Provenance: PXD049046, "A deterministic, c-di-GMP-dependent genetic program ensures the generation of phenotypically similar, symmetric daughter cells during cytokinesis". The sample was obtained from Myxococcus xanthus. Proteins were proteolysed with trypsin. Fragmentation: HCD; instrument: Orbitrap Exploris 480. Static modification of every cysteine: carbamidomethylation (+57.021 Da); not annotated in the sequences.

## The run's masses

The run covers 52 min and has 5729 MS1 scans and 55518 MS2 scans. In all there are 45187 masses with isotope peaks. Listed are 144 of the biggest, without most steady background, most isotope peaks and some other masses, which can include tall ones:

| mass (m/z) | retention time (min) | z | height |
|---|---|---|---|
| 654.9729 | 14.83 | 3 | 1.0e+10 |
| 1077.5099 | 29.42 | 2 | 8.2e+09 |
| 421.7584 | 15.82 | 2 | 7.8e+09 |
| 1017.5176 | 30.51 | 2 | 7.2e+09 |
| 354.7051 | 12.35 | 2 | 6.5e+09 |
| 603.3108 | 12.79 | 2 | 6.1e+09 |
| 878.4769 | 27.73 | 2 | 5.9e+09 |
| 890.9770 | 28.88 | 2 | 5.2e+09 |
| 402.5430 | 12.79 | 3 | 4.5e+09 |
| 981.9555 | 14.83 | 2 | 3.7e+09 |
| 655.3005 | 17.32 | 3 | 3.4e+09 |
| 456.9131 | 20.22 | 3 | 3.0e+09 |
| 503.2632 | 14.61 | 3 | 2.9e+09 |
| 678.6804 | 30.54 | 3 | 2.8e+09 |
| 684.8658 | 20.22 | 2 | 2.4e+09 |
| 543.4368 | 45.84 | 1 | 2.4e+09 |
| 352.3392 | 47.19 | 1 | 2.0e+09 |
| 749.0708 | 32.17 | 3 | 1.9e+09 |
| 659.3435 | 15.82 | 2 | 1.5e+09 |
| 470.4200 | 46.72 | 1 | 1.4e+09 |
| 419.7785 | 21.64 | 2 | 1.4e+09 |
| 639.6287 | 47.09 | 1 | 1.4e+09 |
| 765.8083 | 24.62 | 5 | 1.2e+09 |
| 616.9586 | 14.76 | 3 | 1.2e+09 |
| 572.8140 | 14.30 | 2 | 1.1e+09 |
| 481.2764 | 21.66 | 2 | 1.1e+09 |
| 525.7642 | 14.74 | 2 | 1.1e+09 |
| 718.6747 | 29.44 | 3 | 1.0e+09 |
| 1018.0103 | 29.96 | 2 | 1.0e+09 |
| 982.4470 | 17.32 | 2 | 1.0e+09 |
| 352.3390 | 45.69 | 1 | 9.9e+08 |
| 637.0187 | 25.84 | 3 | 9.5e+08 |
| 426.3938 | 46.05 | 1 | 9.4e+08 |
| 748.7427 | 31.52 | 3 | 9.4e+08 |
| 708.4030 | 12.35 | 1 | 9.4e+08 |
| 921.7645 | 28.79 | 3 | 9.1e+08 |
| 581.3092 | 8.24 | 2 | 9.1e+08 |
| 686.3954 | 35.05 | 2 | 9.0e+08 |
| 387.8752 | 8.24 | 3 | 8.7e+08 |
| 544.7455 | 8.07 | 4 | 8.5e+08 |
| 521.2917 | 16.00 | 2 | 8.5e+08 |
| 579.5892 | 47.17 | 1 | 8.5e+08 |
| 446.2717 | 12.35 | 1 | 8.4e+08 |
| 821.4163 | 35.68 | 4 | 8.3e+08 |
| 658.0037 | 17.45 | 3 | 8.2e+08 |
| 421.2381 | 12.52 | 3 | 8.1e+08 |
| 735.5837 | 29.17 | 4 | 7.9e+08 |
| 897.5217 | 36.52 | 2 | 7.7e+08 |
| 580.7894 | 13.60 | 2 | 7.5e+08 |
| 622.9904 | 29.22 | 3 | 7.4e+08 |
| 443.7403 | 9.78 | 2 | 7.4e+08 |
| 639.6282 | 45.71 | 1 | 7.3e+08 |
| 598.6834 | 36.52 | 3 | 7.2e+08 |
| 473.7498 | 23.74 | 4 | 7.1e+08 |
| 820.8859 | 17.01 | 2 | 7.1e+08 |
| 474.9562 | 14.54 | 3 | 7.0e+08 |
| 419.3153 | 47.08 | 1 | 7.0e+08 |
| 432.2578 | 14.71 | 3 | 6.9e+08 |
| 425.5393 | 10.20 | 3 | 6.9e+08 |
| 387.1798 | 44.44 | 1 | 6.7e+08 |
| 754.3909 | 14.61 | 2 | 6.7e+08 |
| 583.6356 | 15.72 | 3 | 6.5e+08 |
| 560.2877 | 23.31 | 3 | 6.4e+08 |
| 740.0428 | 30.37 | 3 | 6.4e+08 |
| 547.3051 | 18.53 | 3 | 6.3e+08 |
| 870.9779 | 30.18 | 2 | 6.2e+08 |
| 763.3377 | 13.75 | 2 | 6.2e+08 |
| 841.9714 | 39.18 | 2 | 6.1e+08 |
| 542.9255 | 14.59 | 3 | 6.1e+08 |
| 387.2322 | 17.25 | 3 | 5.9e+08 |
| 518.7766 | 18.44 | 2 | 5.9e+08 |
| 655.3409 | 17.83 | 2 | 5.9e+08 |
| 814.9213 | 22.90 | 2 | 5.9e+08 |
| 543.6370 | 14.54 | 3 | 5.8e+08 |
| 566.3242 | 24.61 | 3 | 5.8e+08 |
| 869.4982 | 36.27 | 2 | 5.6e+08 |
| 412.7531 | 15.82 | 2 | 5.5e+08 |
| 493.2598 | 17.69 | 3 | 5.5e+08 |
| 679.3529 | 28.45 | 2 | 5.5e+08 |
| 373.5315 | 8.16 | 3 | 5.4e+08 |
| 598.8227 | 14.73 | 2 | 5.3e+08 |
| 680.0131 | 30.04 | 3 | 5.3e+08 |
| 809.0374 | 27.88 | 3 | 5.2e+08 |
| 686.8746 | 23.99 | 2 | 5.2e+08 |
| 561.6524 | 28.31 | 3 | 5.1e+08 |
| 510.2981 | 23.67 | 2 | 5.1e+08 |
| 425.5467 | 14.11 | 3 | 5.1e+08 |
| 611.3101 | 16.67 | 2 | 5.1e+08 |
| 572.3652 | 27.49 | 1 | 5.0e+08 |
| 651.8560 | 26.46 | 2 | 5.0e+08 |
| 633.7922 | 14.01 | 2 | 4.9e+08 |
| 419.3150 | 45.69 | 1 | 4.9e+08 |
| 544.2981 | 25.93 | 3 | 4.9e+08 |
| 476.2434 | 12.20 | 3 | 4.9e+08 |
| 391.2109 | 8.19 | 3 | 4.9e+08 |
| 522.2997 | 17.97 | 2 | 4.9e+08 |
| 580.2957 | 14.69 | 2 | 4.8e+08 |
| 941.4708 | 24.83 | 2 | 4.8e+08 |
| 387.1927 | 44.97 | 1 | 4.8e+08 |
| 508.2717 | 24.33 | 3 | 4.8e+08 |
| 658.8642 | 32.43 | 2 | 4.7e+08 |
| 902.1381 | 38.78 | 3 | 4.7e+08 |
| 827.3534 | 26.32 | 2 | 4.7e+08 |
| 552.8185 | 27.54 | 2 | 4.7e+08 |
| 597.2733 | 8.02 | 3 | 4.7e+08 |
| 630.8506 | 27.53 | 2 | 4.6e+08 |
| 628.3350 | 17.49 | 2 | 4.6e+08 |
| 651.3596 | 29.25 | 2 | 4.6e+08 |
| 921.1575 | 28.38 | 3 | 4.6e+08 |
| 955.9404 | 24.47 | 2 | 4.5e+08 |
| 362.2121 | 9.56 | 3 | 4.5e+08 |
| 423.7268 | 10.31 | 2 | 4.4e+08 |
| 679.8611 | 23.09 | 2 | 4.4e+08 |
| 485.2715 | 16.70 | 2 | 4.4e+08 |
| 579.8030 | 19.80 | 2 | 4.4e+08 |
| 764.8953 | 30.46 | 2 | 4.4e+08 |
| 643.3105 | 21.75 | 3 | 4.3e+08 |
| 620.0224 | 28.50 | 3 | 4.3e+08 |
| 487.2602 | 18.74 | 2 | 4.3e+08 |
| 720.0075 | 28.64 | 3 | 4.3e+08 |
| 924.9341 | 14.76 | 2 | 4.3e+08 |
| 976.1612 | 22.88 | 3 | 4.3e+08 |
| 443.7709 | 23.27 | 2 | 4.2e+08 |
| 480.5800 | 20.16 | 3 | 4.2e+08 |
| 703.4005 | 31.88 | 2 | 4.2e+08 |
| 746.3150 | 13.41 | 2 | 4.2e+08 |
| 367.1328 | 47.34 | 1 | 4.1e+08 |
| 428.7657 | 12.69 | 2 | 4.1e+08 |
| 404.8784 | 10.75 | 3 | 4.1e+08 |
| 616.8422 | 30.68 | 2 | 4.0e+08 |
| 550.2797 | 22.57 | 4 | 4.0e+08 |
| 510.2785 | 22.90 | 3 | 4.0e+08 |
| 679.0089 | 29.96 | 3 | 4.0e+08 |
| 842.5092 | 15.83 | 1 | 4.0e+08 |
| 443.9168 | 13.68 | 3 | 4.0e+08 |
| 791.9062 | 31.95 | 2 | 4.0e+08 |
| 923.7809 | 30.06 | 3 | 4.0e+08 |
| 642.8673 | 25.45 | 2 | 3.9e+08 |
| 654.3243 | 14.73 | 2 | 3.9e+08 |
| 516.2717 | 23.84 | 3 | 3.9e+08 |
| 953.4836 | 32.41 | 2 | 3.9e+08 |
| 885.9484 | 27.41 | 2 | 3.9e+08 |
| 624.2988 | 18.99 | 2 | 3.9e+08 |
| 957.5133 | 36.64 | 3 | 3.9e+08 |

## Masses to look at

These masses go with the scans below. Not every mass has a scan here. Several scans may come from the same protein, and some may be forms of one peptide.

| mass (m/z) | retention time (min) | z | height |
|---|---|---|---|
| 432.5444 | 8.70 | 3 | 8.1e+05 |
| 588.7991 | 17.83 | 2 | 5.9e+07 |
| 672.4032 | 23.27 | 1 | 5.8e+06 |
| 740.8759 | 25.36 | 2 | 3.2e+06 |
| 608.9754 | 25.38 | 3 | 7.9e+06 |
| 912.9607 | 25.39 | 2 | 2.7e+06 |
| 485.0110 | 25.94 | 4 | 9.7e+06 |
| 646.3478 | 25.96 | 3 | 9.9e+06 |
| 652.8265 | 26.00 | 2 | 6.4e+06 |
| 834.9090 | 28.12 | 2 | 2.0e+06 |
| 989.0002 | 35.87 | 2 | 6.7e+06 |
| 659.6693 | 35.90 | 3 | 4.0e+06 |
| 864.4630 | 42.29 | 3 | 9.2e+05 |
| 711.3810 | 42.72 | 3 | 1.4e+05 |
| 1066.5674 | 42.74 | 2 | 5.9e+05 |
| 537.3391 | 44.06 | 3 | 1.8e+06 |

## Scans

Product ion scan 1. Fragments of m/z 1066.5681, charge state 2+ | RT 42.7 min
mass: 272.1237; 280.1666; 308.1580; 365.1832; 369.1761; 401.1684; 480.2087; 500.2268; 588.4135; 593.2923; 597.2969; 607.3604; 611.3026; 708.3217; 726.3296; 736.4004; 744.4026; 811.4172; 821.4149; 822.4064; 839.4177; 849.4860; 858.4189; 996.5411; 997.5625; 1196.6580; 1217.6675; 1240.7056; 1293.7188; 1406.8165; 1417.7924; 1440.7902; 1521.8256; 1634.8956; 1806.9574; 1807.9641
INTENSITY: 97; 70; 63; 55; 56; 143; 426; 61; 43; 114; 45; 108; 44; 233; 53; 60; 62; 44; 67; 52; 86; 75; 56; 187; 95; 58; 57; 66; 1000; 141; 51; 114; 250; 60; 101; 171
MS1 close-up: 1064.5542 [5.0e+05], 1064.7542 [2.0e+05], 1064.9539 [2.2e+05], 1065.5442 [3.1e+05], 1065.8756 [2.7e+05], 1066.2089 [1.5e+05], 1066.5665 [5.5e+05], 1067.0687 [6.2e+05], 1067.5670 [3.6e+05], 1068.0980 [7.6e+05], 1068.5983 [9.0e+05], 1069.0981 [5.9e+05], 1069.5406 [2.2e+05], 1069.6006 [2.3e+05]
Annotated peaks:
ion	m/z
y5	607.3604
y6 +E	736.4004
y7 +L	849.4860
y8 +F	996.5411
y10 +TV	1196.6580
y11 +P	1293.7188
y12 +L	1406.8165
y13 +D	1521.8256
y14 +L	1634.8956
y16 +GD	1806.9574
b6	611.3026
b7 +D	726.3296
b8 +L	839.4177
b3-H2O	308.1580
b4-H2O	365.1832
b5-H2O	480.2087
b6-H2O	593.2923
b7-H2O	708.3217
b8-H2O	821.4149
a8	811.4172
int. VGD	272.1237
int. PVGD	369.1761
int. GDLD	401.1684
y16 M+1	1807.9641
Peptide call: EPVGDLDLPTVFLEGYVLR
Reliability: confident, 99%
Alternatives: none

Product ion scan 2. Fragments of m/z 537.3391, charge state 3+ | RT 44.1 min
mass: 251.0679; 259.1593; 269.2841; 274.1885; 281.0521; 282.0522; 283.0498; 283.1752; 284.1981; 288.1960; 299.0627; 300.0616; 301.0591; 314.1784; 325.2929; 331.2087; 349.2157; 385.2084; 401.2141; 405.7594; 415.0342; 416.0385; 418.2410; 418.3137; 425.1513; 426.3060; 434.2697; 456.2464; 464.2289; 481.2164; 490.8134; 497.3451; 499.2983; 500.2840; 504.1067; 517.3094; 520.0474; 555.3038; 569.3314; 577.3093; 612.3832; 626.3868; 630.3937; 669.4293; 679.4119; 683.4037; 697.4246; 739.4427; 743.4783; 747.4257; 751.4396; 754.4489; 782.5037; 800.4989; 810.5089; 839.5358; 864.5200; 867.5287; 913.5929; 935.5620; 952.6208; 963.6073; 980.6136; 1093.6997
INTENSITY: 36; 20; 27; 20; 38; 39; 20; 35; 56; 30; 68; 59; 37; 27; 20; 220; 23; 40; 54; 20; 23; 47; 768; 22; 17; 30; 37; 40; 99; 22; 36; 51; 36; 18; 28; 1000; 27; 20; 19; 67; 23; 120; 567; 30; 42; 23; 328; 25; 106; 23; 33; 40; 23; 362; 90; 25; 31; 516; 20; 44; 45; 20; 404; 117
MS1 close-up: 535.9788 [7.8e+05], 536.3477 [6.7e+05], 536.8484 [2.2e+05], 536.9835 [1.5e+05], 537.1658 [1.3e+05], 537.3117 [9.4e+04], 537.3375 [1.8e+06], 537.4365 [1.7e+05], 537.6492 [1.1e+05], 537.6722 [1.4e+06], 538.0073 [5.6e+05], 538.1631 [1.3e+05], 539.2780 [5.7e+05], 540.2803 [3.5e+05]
Annotated peaks:
ion	m/z
y2 +VR	274.1885
y3 +G	331.2087
y4 +S	418.2410
y5 +V	517.3094
y5++	259.1593
y6 +L	630.3937
y7 +L	743.4783
y8 +G	800.4989
b4	426.3060
b5 +A	497.3451
b6 +E	626.3868
b7 +A	697.4246
b7++	349.2157
b8 +L	810.5089
b8++	405.7594
b9 +G	867.5287
b9++	434.2697
b10 +L	980.6136
b10++	490.8134
b11 +L	1093.6997
y4-NH3	401.2141
y5-H2O	499.2983
y5-NH3	500.2840
y6-H2O	612.3832
b7-H2O	679.4119
a7	669.4293
a9	839.5358
a10	952.6208
int. LGL	284.1981
int. ALAE	385.2084
Peptide call: KLALAEALGLLVSGVR
Reliability: confident, 99%
Alternatives: none

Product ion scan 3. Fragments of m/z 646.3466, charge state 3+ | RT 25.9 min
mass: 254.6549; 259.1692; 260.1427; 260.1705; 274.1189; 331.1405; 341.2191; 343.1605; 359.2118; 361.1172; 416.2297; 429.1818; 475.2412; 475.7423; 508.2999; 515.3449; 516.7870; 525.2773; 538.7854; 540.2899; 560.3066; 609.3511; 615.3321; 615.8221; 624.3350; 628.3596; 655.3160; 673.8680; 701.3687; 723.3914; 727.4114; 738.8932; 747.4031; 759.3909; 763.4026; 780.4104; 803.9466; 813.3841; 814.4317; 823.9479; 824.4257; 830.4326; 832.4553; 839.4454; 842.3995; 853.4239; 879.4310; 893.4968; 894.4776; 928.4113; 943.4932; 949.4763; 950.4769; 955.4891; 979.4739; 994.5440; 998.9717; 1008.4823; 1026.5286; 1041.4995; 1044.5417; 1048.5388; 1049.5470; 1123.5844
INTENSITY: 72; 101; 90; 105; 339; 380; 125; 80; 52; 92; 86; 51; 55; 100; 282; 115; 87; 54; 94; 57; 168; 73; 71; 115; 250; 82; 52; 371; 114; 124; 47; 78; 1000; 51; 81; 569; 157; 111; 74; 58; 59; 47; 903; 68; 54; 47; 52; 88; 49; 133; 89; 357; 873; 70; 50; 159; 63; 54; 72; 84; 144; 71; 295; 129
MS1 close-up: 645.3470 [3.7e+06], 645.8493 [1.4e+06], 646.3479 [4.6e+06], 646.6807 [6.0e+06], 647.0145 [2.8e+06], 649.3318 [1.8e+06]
Annotated peaks:
ion	m/z
y4	515.3449
y9++	516.7870
y10++ +S	560.3066
y11++ +Q	624.3350
y12++ +V	673.8680
y13++ +F	747.4031
y14++ +I	803.9466
y15++ +G	832.4553
b2 +SW	274.1189
b3 +G	331.1405
y11-H2O++	615.3321
y11-NH3++	615.8221
y13-NH3++	738.8932
y15-NH3++	823.9479
Peptide call: SWGIFVQSPAHPDALRR
Reliability: fairly confident, 90%
Alternatives: none

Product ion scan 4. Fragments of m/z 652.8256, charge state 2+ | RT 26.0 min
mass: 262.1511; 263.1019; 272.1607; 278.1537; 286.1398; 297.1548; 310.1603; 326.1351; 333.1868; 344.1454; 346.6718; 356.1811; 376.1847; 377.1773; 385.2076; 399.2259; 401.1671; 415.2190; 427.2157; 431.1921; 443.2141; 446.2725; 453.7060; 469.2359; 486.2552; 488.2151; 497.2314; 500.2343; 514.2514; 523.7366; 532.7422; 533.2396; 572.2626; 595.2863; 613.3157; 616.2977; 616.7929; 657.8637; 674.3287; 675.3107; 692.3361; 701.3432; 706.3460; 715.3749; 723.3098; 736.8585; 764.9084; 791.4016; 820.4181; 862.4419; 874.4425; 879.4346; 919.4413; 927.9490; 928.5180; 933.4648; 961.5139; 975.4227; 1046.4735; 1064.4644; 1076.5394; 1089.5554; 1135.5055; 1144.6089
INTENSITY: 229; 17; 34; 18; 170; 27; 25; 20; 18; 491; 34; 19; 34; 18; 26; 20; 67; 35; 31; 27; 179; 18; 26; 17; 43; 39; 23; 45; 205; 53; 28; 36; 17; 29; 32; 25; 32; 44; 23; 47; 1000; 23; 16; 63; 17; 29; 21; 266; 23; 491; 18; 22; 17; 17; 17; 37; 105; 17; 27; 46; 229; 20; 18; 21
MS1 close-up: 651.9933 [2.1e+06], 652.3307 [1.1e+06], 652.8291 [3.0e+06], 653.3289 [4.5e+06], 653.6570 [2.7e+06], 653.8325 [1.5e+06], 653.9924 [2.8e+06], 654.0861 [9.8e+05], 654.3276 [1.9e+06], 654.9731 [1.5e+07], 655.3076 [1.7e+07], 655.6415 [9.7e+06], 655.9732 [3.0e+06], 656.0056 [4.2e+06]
Annotated peaks:
ion	m/z
y2 +SR	262.1511
y3 +D	377.1773
y5 +FA	595.2863
y6 +P	692.3361
y6++	346.6718
y7 +V	791.4016
y8 +A	862.4419
y9 +V	961.5139
y10 +D	1076.5394
b3 +DID	344.1454
b4 +V	443.2141
b5 +A	514.2514
b6 +V	613.3157
y4-NH3	431.1921
y6-H2O	674.3287
y6-NH3	675.3107
b3-H2O	326.1351
a4	415.2190
a5	486.2552
int. DVA	286.1398
int. DVAV	385.2076
int. IDVA	399.2259
Peptide call: DIDVAVPFADSR
Reliability: confident, 99%
Alternatives: none

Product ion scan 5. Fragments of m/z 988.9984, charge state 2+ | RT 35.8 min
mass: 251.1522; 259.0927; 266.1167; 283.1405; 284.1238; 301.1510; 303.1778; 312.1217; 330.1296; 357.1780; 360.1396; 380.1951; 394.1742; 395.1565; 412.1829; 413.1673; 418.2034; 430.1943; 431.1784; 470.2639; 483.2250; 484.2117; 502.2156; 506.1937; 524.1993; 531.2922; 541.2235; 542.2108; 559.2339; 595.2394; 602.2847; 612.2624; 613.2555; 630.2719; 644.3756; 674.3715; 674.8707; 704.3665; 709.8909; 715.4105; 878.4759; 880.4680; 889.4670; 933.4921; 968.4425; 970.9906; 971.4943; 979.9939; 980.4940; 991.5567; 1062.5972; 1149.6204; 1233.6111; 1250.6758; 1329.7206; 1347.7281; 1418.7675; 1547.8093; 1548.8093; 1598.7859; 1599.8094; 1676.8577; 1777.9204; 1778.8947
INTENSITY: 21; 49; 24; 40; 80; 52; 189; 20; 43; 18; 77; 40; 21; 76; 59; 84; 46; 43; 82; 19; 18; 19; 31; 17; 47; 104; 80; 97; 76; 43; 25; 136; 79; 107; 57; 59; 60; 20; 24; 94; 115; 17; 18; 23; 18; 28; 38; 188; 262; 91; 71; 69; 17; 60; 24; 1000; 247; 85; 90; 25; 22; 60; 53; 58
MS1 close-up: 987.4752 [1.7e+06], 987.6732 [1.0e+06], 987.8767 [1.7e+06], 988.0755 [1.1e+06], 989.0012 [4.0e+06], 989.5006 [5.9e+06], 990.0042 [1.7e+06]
Annotated peaks:
ion	m/z
y3 +GAR	303.1778
y4 +D	418.2034
y5 +L	531.2922
y6 +I	644.3756
y7 +A	715.4105
y8 +Y	878.4759
y9 +L	991.5567
y10 +A	1062.5972
y11 +S	1149.6204
y12 +T	1250.6758
y13 +P	1347.7281
y13++	674.3715
y14 +A	1418.7675
y14++	709.8909
y15 +E	1547.8093
y16 +E	1676.8577
y17 +T	1777.9204
y17++	889.4670
b3 +QAT	301.1510
b4 +E	430.1943
b5 +E	559.2339
b6 +A	630.2719
y13-H2O	1329.7206
b3-H2O	283.1405
b3-NH3	284.1238
b4-H2O	412.1829
b4-NH3	413.1673
b5-H2O	541.2235
b5-NH3	542.2108
b6-H2O	612.2624
b6-NH3	613.2555
b10-H2O	968.4425
p-H2O++	979.9939
p-NH3++	980.4940
int. EE	259.0927
int. EEA-H2O	312.1217
int. EEA	330.1296
int. APTS	357.1780
int. TEE	360.1396
int. ATEE	431.1784
int. PTSAL	470.2639
y13++ M+1	674.8707
y15 M+1	1548.8093
Peptide call: QATEEAPTSALYAILDGAR
Reliability: confident, 99%
Alternatives: none

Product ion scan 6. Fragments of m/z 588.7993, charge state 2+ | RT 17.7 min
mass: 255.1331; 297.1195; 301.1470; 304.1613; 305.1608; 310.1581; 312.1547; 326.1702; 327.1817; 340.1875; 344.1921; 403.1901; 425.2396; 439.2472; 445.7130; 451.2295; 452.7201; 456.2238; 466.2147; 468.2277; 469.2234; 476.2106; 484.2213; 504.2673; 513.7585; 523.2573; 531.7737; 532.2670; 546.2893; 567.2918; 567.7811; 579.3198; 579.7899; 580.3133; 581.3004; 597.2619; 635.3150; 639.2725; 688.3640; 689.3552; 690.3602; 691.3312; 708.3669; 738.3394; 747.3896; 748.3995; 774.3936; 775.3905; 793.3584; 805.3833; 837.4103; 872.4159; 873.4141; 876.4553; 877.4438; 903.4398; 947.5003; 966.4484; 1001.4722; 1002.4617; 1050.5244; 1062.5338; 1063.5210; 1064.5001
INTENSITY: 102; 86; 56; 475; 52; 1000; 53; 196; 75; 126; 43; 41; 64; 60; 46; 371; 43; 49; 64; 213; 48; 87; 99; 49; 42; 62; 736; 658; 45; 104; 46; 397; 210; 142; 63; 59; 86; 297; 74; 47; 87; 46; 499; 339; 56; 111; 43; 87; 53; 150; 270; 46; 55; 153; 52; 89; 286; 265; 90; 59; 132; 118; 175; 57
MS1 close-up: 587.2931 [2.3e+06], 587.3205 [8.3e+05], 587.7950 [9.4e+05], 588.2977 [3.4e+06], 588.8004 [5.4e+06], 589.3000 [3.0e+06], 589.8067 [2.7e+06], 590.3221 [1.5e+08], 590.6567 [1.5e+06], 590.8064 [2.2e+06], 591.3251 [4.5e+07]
Annotated peaks:
ion	m/z
y2 +ER	304.1613
y4 +GD	476.2106
y5 +Y	639.2725
y6 +V	738.3394
y7 +V	837.4103
y8 +E	966.4484
y9 +P	1063.5210
b3 +LPE	340.1875
b4 +V	439.2472
b9	1002.4617
y9-H2O++	523.2573
p-H2O++	579.7899
int. PEV	326.1702
int. PEVV	425.2396
Peptide call: LPEVVYGDER
Reliability: confident, 99%
Alternatives: none
Apparently also in the isolation window: TQAQLMLTDR/2 at m/z 588.80, with y5 635.3150, y6 748.3995, y7 876.4553, y8 947.5003

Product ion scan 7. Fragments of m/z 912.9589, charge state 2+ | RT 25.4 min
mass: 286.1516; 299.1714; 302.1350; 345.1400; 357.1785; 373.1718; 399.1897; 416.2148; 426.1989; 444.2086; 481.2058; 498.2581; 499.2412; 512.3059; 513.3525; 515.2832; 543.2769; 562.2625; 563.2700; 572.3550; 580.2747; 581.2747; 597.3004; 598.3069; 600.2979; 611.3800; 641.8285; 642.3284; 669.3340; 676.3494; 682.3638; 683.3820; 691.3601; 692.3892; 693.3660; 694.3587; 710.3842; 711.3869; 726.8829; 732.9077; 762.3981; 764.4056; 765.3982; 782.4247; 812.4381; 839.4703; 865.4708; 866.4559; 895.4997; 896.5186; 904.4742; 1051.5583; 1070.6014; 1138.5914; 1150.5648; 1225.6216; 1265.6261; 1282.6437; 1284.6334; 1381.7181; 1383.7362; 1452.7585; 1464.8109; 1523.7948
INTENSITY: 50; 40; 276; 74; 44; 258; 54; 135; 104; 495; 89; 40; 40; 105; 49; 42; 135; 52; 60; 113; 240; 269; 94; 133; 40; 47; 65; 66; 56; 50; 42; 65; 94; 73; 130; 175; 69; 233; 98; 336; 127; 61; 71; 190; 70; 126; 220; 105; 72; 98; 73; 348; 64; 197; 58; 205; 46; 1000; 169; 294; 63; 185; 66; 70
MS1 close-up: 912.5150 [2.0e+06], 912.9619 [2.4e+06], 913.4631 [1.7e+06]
Annotated peaks:
ion	m/z
y6	839.4703
y8 +PD	1051.5583
y9 +S	1138.5914
y10 +S	1225.6216
y11 +G	1282.6437
y11++	641.8285
y12 +V	1381.7181
y12++	691.3601
y13 +A	1452.7585
y13++	726.8829
y14 +A	1523.7948
y14++	762.3981
b3 +SDV	302.1350
b4 +A	373.1718
b5 +A	444.2086
b6 +V	543.2769
b7 +G	600.2979
y11-NH3	1265.6261
y12-H2O++	682.3638
b5-H2O	426.1989
a5	416.2148
a6	515.2832
int. AAVG	299.1714
int. DVAA	357.1785
y11++ M+1	642.3284
Peptide call: SDVAAVGSSPDFEFLKR
Reliability: confident, 99%
Alternatives: none

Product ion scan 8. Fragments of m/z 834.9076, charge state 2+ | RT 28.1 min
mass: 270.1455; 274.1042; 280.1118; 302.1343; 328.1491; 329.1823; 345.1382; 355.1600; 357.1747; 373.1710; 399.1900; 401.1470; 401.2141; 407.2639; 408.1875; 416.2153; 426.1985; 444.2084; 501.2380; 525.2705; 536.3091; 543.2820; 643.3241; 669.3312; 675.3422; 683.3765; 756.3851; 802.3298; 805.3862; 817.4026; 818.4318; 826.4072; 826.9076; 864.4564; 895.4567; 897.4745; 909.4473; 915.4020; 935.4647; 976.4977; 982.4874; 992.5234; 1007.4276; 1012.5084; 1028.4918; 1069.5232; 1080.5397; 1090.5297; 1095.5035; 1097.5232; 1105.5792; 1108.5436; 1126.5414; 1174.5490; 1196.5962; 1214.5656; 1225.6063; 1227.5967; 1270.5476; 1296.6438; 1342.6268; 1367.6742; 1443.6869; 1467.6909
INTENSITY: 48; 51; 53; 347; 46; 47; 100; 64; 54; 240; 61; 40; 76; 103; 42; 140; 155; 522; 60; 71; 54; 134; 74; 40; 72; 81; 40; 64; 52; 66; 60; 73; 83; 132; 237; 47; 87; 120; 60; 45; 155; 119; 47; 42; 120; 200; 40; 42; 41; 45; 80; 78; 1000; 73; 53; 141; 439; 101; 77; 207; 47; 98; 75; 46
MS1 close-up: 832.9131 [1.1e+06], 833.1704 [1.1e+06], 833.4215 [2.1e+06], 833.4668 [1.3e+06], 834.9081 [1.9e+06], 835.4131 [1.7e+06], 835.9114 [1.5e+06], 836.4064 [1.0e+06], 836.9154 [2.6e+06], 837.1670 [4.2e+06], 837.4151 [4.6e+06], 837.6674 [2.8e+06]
Relative to scan 7, the neutral mass is about 156.10 Da lighter. Recurring here: that scan's b3, b4, b5 and b6. Shifted by that mass: that scan's y6 to 683.3765 (y5 here), y8 to 895.4567 (y7 here), y9 to 982.4874 (y8 here), y10 to 1069.5232 (y9 here), y11 to 1126.5414 (y10 here).
Annotated peaks:
ion	m/z
y3 +FLK	407.2639
y4 +E	536.3091
y5 +F	683.3765
y7 +PD	895.4567
y8 +S	982.4874
y9 +S	1069.5232
y10 +G	1126.5414
y11 +V	1225.6063
y12 +A	1296.6438
y13 +A	1367.6742
b3 +SDV	302.1343
b4 +A	373.1710
b5 +A	444.2084
b6 +V	543.2820
y13-H2O++	675.3422
b4-H2O	355.1600
b5-H2O	426.1985
b6-H2O	525.2705
a5	416.2153
int. DVAA	357.1747
Peptide call: SDVAAVGSSPDFEFLK
Reliability: confident, 99%
Alternatives: none

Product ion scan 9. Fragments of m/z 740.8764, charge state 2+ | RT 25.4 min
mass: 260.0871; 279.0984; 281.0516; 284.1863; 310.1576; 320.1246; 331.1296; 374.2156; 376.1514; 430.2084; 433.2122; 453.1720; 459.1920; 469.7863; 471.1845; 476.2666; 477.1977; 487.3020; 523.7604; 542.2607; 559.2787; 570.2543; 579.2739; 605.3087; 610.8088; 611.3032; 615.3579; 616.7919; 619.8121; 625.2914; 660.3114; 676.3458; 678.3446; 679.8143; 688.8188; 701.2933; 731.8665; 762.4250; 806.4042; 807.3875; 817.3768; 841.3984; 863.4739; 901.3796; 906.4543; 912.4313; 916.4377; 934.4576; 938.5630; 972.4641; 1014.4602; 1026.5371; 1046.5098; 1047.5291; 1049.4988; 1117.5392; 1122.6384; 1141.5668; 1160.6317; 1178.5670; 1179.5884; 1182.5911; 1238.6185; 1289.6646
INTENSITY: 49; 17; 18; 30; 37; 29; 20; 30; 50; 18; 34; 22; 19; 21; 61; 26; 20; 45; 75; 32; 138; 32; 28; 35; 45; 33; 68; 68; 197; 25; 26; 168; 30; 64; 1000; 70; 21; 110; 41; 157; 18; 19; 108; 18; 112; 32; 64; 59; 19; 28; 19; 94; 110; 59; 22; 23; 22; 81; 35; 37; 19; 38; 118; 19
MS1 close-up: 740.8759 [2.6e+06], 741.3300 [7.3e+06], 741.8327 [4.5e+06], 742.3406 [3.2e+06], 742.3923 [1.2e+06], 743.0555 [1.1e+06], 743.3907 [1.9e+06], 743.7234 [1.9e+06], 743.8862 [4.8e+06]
Annotated peaks:
ion	m/z
y3 +QAR	374.2156
y4 +L	487.3020
y5 +Q	615.3579
y6 +F	762.4250
y7 +T	863.4739
y8 +Y	1026.5371
y9 +D	1141.5668
y10 +P	1238.6185
y10++	619.8121
y10-H2O++	610.8088
y10-NH3++	611.3032
p-H2O++	731.8665
int. PDY	376.1514
int. PDYT	477.1977
Peptide call: ELPDYTFQLQAR
Reliability: confident, 99%
Alternatives: none

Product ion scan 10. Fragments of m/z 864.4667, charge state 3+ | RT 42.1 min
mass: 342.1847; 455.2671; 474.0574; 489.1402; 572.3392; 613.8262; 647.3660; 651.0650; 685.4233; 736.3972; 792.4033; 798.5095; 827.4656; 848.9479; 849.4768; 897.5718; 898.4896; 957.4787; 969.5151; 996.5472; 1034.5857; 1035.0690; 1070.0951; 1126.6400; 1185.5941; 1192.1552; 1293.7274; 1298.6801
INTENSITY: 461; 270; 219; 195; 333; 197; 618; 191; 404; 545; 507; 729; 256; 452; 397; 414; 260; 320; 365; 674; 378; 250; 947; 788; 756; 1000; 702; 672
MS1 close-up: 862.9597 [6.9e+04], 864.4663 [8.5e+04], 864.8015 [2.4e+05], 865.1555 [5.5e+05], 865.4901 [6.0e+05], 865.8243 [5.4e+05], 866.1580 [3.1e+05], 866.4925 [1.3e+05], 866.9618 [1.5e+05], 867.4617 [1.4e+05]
Against scan 1, the neutral mass is about 459.26 Da heavier. Recurring here: that scan's y6, y7, y8 and y11. Moved by the same mass: scan 1's b7 to 1185.5941 (b11 here), b8 to 1298.6801 (b12 here).
Annotated peaks:
ion	m/z
y6	736.3972
y7 +L	849.4768
y8 +F	996.5472
y11 +PTV	1293.7274
y11++	647.3660
b9	957.4787
b11 +LD	1185.5941
b12 +L	1298.6801
Peptide call: GFVREPVGDLDLPTVFLEGYVLR
Reliability: fairly confident, 90%
Alternatives: none
Apparently also in the isolation window: LPMIATLNDLKEEDLVIILSQPK/3 at m/z 865.16, with b3 342.1847, b4 455.2671, y5 572.3392, y6 685.4233, y7 798.5095, b9 969.5151

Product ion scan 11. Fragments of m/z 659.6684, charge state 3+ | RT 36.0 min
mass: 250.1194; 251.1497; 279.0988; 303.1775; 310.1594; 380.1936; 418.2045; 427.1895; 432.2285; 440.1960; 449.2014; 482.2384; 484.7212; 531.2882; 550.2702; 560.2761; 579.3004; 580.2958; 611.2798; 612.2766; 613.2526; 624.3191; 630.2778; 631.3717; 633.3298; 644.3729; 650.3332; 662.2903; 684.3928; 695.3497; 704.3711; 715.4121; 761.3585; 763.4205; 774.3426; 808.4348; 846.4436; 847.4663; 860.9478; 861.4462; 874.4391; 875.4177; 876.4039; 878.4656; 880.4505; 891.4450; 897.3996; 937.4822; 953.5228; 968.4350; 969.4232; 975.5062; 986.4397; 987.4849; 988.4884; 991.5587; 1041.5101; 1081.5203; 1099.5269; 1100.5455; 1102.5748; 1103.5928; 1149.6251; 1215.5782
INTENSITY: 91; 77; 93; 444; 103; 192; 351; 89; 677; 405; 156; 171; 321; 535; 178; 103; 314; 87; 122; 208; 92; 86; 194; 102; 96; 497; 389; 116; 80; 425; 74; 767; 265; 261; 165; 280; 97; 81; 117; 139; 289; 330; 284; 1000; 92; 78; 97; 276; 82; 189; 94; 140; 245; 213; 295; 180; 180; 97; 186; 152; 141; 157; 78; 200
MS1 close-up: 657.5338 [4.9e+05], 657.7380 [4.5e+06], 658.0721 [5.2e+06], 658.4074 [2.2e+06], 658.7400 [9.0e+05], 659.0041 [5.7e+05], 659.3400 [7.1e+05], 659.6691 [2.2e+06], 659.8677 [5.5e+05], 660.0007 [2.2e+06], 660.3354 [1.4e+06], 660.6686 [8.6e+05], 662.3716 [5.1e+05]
Same neutral mass as scan 5, in a different charge state and at about the same time. Shared peaks include that scan's y3, y4, y5, y6, y7, y8, y9 and y11.
Annotated peaks:
ion	m/z
y3 +GAR	303.1775
y4 +D	418.2045
y5 +L	531.2882
y6 +I	644.3729
y7 +A	715.4121
y8 +Y	878.4656
y9 +L	991.5587
y11 +SA	1149.6251
b6	630.2778
b10	986.4397
b11 +L	1099.5269
y8-NH3	861.4462
y17-H2O++	880.4505
b6-NH3	613.2526
b9-H2O	897.3996
b10-H2O	968.4350
b10-NH3	969.4232
b11-H2O	1081.5203
Peptide call: QATEEAPTSALYAILDGAR
Reliability: confident, 99%
Alternatives: none
Apparently also in the isolation window: IHEPFALEYDLAFPGMK/3 at m/z 660.00, with b2 251.1497, b3 380.1936, y4 432.2285, y5 579.3004, y6 650.3332, b6 695.3497, y7 763.4205, b7 808.4348, b8 937.4822, y9 1041.5101, b9 1100.5455

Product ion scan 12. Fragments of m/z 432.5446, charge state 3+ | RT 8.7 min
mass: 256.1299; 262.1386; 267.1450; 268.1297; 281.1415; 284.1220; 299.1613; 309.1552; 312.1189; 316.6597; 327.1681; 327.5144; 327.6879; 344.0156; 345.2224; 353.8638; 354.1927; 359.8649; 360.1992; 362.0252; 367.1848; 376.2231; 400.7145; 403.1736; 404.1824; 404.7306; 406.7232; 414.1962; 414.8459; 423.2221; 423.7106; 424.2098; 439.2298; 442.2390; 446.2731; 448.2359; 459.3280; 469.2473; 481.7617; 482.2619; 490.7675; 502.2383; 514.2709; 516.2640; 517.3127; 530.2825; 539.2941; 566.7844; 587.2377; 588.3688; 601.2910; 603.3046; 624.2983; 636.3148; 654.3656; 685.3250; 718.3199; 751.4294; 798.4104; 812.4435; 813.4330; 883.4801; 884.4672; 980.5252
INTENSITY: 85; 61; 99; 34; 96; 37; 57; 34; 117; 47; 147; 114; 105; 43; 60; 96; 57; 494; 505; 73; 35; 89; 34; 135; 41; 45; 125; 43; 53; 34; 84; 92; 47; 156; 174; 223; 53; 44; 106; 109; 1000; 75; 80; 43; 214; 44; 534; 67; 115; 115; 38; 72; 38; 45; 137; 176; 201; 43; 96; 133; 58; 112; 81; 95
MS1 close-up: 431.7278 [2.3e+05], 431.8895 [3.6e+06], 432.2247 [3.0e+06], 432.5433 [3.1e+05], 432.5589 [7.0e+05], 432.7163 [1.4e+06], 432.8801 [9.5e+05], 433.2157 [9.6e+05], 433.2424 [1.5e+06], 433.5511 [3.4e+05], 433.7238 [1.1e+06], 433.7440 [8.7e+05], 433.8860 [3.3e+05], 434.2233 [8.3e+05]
Annotated peaks:
ion	m/z
y5	469.2473
y7 +SE	685.3250
y8 +L	798.4104
y9++ +P	448.2359
y9-H2O++	439.2298
b3-H2O	312.1189
Peptide call: EAEAPLSEGHGAK
Reliability: fairly confident, 90%
Alternatives: none
Apparently also in the isolation window: DTPPAGTHATAVR/3 at m/z 431.89, with y3 345.2224, y4 446.2731, y5 517.3127, y6 654.3656, y9 883.4801, y10 980.5252

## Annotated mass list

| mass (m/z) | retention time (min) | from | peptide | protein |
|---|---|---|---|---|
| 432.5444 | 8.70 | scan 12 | EAEAPLSEGHGAK | Response regulator/GGDEF domain protein (Q1D1I3) |
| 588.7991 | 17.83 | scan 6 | LPEVVYGDER | GNAT family N-acetyltransferase (A0A7Y4IJX5) |
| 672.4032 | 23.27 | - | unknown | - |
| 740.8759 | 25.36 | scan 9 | ELPDYTFQLQAR | MYXO-CTERM sorting domain-containing protein (A0A7Y4IHU8) |
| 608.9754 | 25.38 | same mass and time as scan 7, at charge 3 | SDVAAVGSSPDFEFLKR | Response regulator/GGDEF domain protein (Q1D1I3) |
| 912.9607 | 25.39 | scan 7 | SDVAAVGSSPDFEFLKR | Response regulator/GGDEF domain protein (Q1D1I3) |
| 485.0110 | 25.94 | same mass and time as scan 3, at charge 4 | SWGIFVQSPAHPDALRR | DUF4123 domain-containing protein (Q1D4S9) |
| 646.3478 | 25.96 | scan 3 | SWGIFVQSPAHPDALRR | DUF4123 domain-containing protein (Q1D4S9) |
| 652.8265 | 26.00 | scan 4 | DIDVAVPFADSR | Response regulator/GGDEF domain protein (Q1D1I3) |
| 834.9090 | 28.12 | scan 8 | SDVAAVGSSPDFEFLK | Response regulator/GGDEF domain protein (Q1D1I3) |
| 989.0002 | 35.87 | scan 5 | QATEEAPTSALYAILDGAR | DUF4123 domain-containing protein (Q1D4S9) |
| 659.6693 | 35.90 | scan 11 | QATEEAPTSALYAILDGAR | DUF4123 domain-containing protein (Q1D4S9) |
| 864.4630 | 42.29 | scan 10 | GFVREPVGDLDLPTVFLEGYVLR | GNAT family N-acetyltransferase (A0A7Y4IJX5) |
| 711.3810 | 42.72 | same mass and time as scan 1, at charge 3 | EPVGDLDLPTVFLEGYVLR | GNAT family N-acetyltransferase (A0A7Y4IJX5) |
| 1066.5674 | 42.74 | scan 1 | EPVGDLDLPTVFLEGYVLR | GNAT family N-acetyltransferase (A0A7Y4IJX5) |
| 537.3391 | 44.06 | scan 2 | KLALAEALGLLVSGVR | Response regulator/GGDEF domain protein (Q1D1I3) |

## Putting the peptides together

- Scans 1, 6 and 10: 3 peptides of GNAT family N-acetyltransferase (HNV28_20225, A0A7Y4IJX5). These scans cover residues 39-48 and 150-172 of its 176 residues.
- Scans 2, 4, 7, 8 and 12: 5 peptides of Response regulator/GGDEF domain protein (MXAN_5340, Q1D1I3). These scans cover residues 206-218, 372-388 and 427-454 of its 546 residues.
- Scans 3, 5 and 11: 2 peptides of DUF4123 domain-containing protein (MXAN_4169, Q1D4S9). These scans cover residues 3-21 and 76-92 of its 175 residues.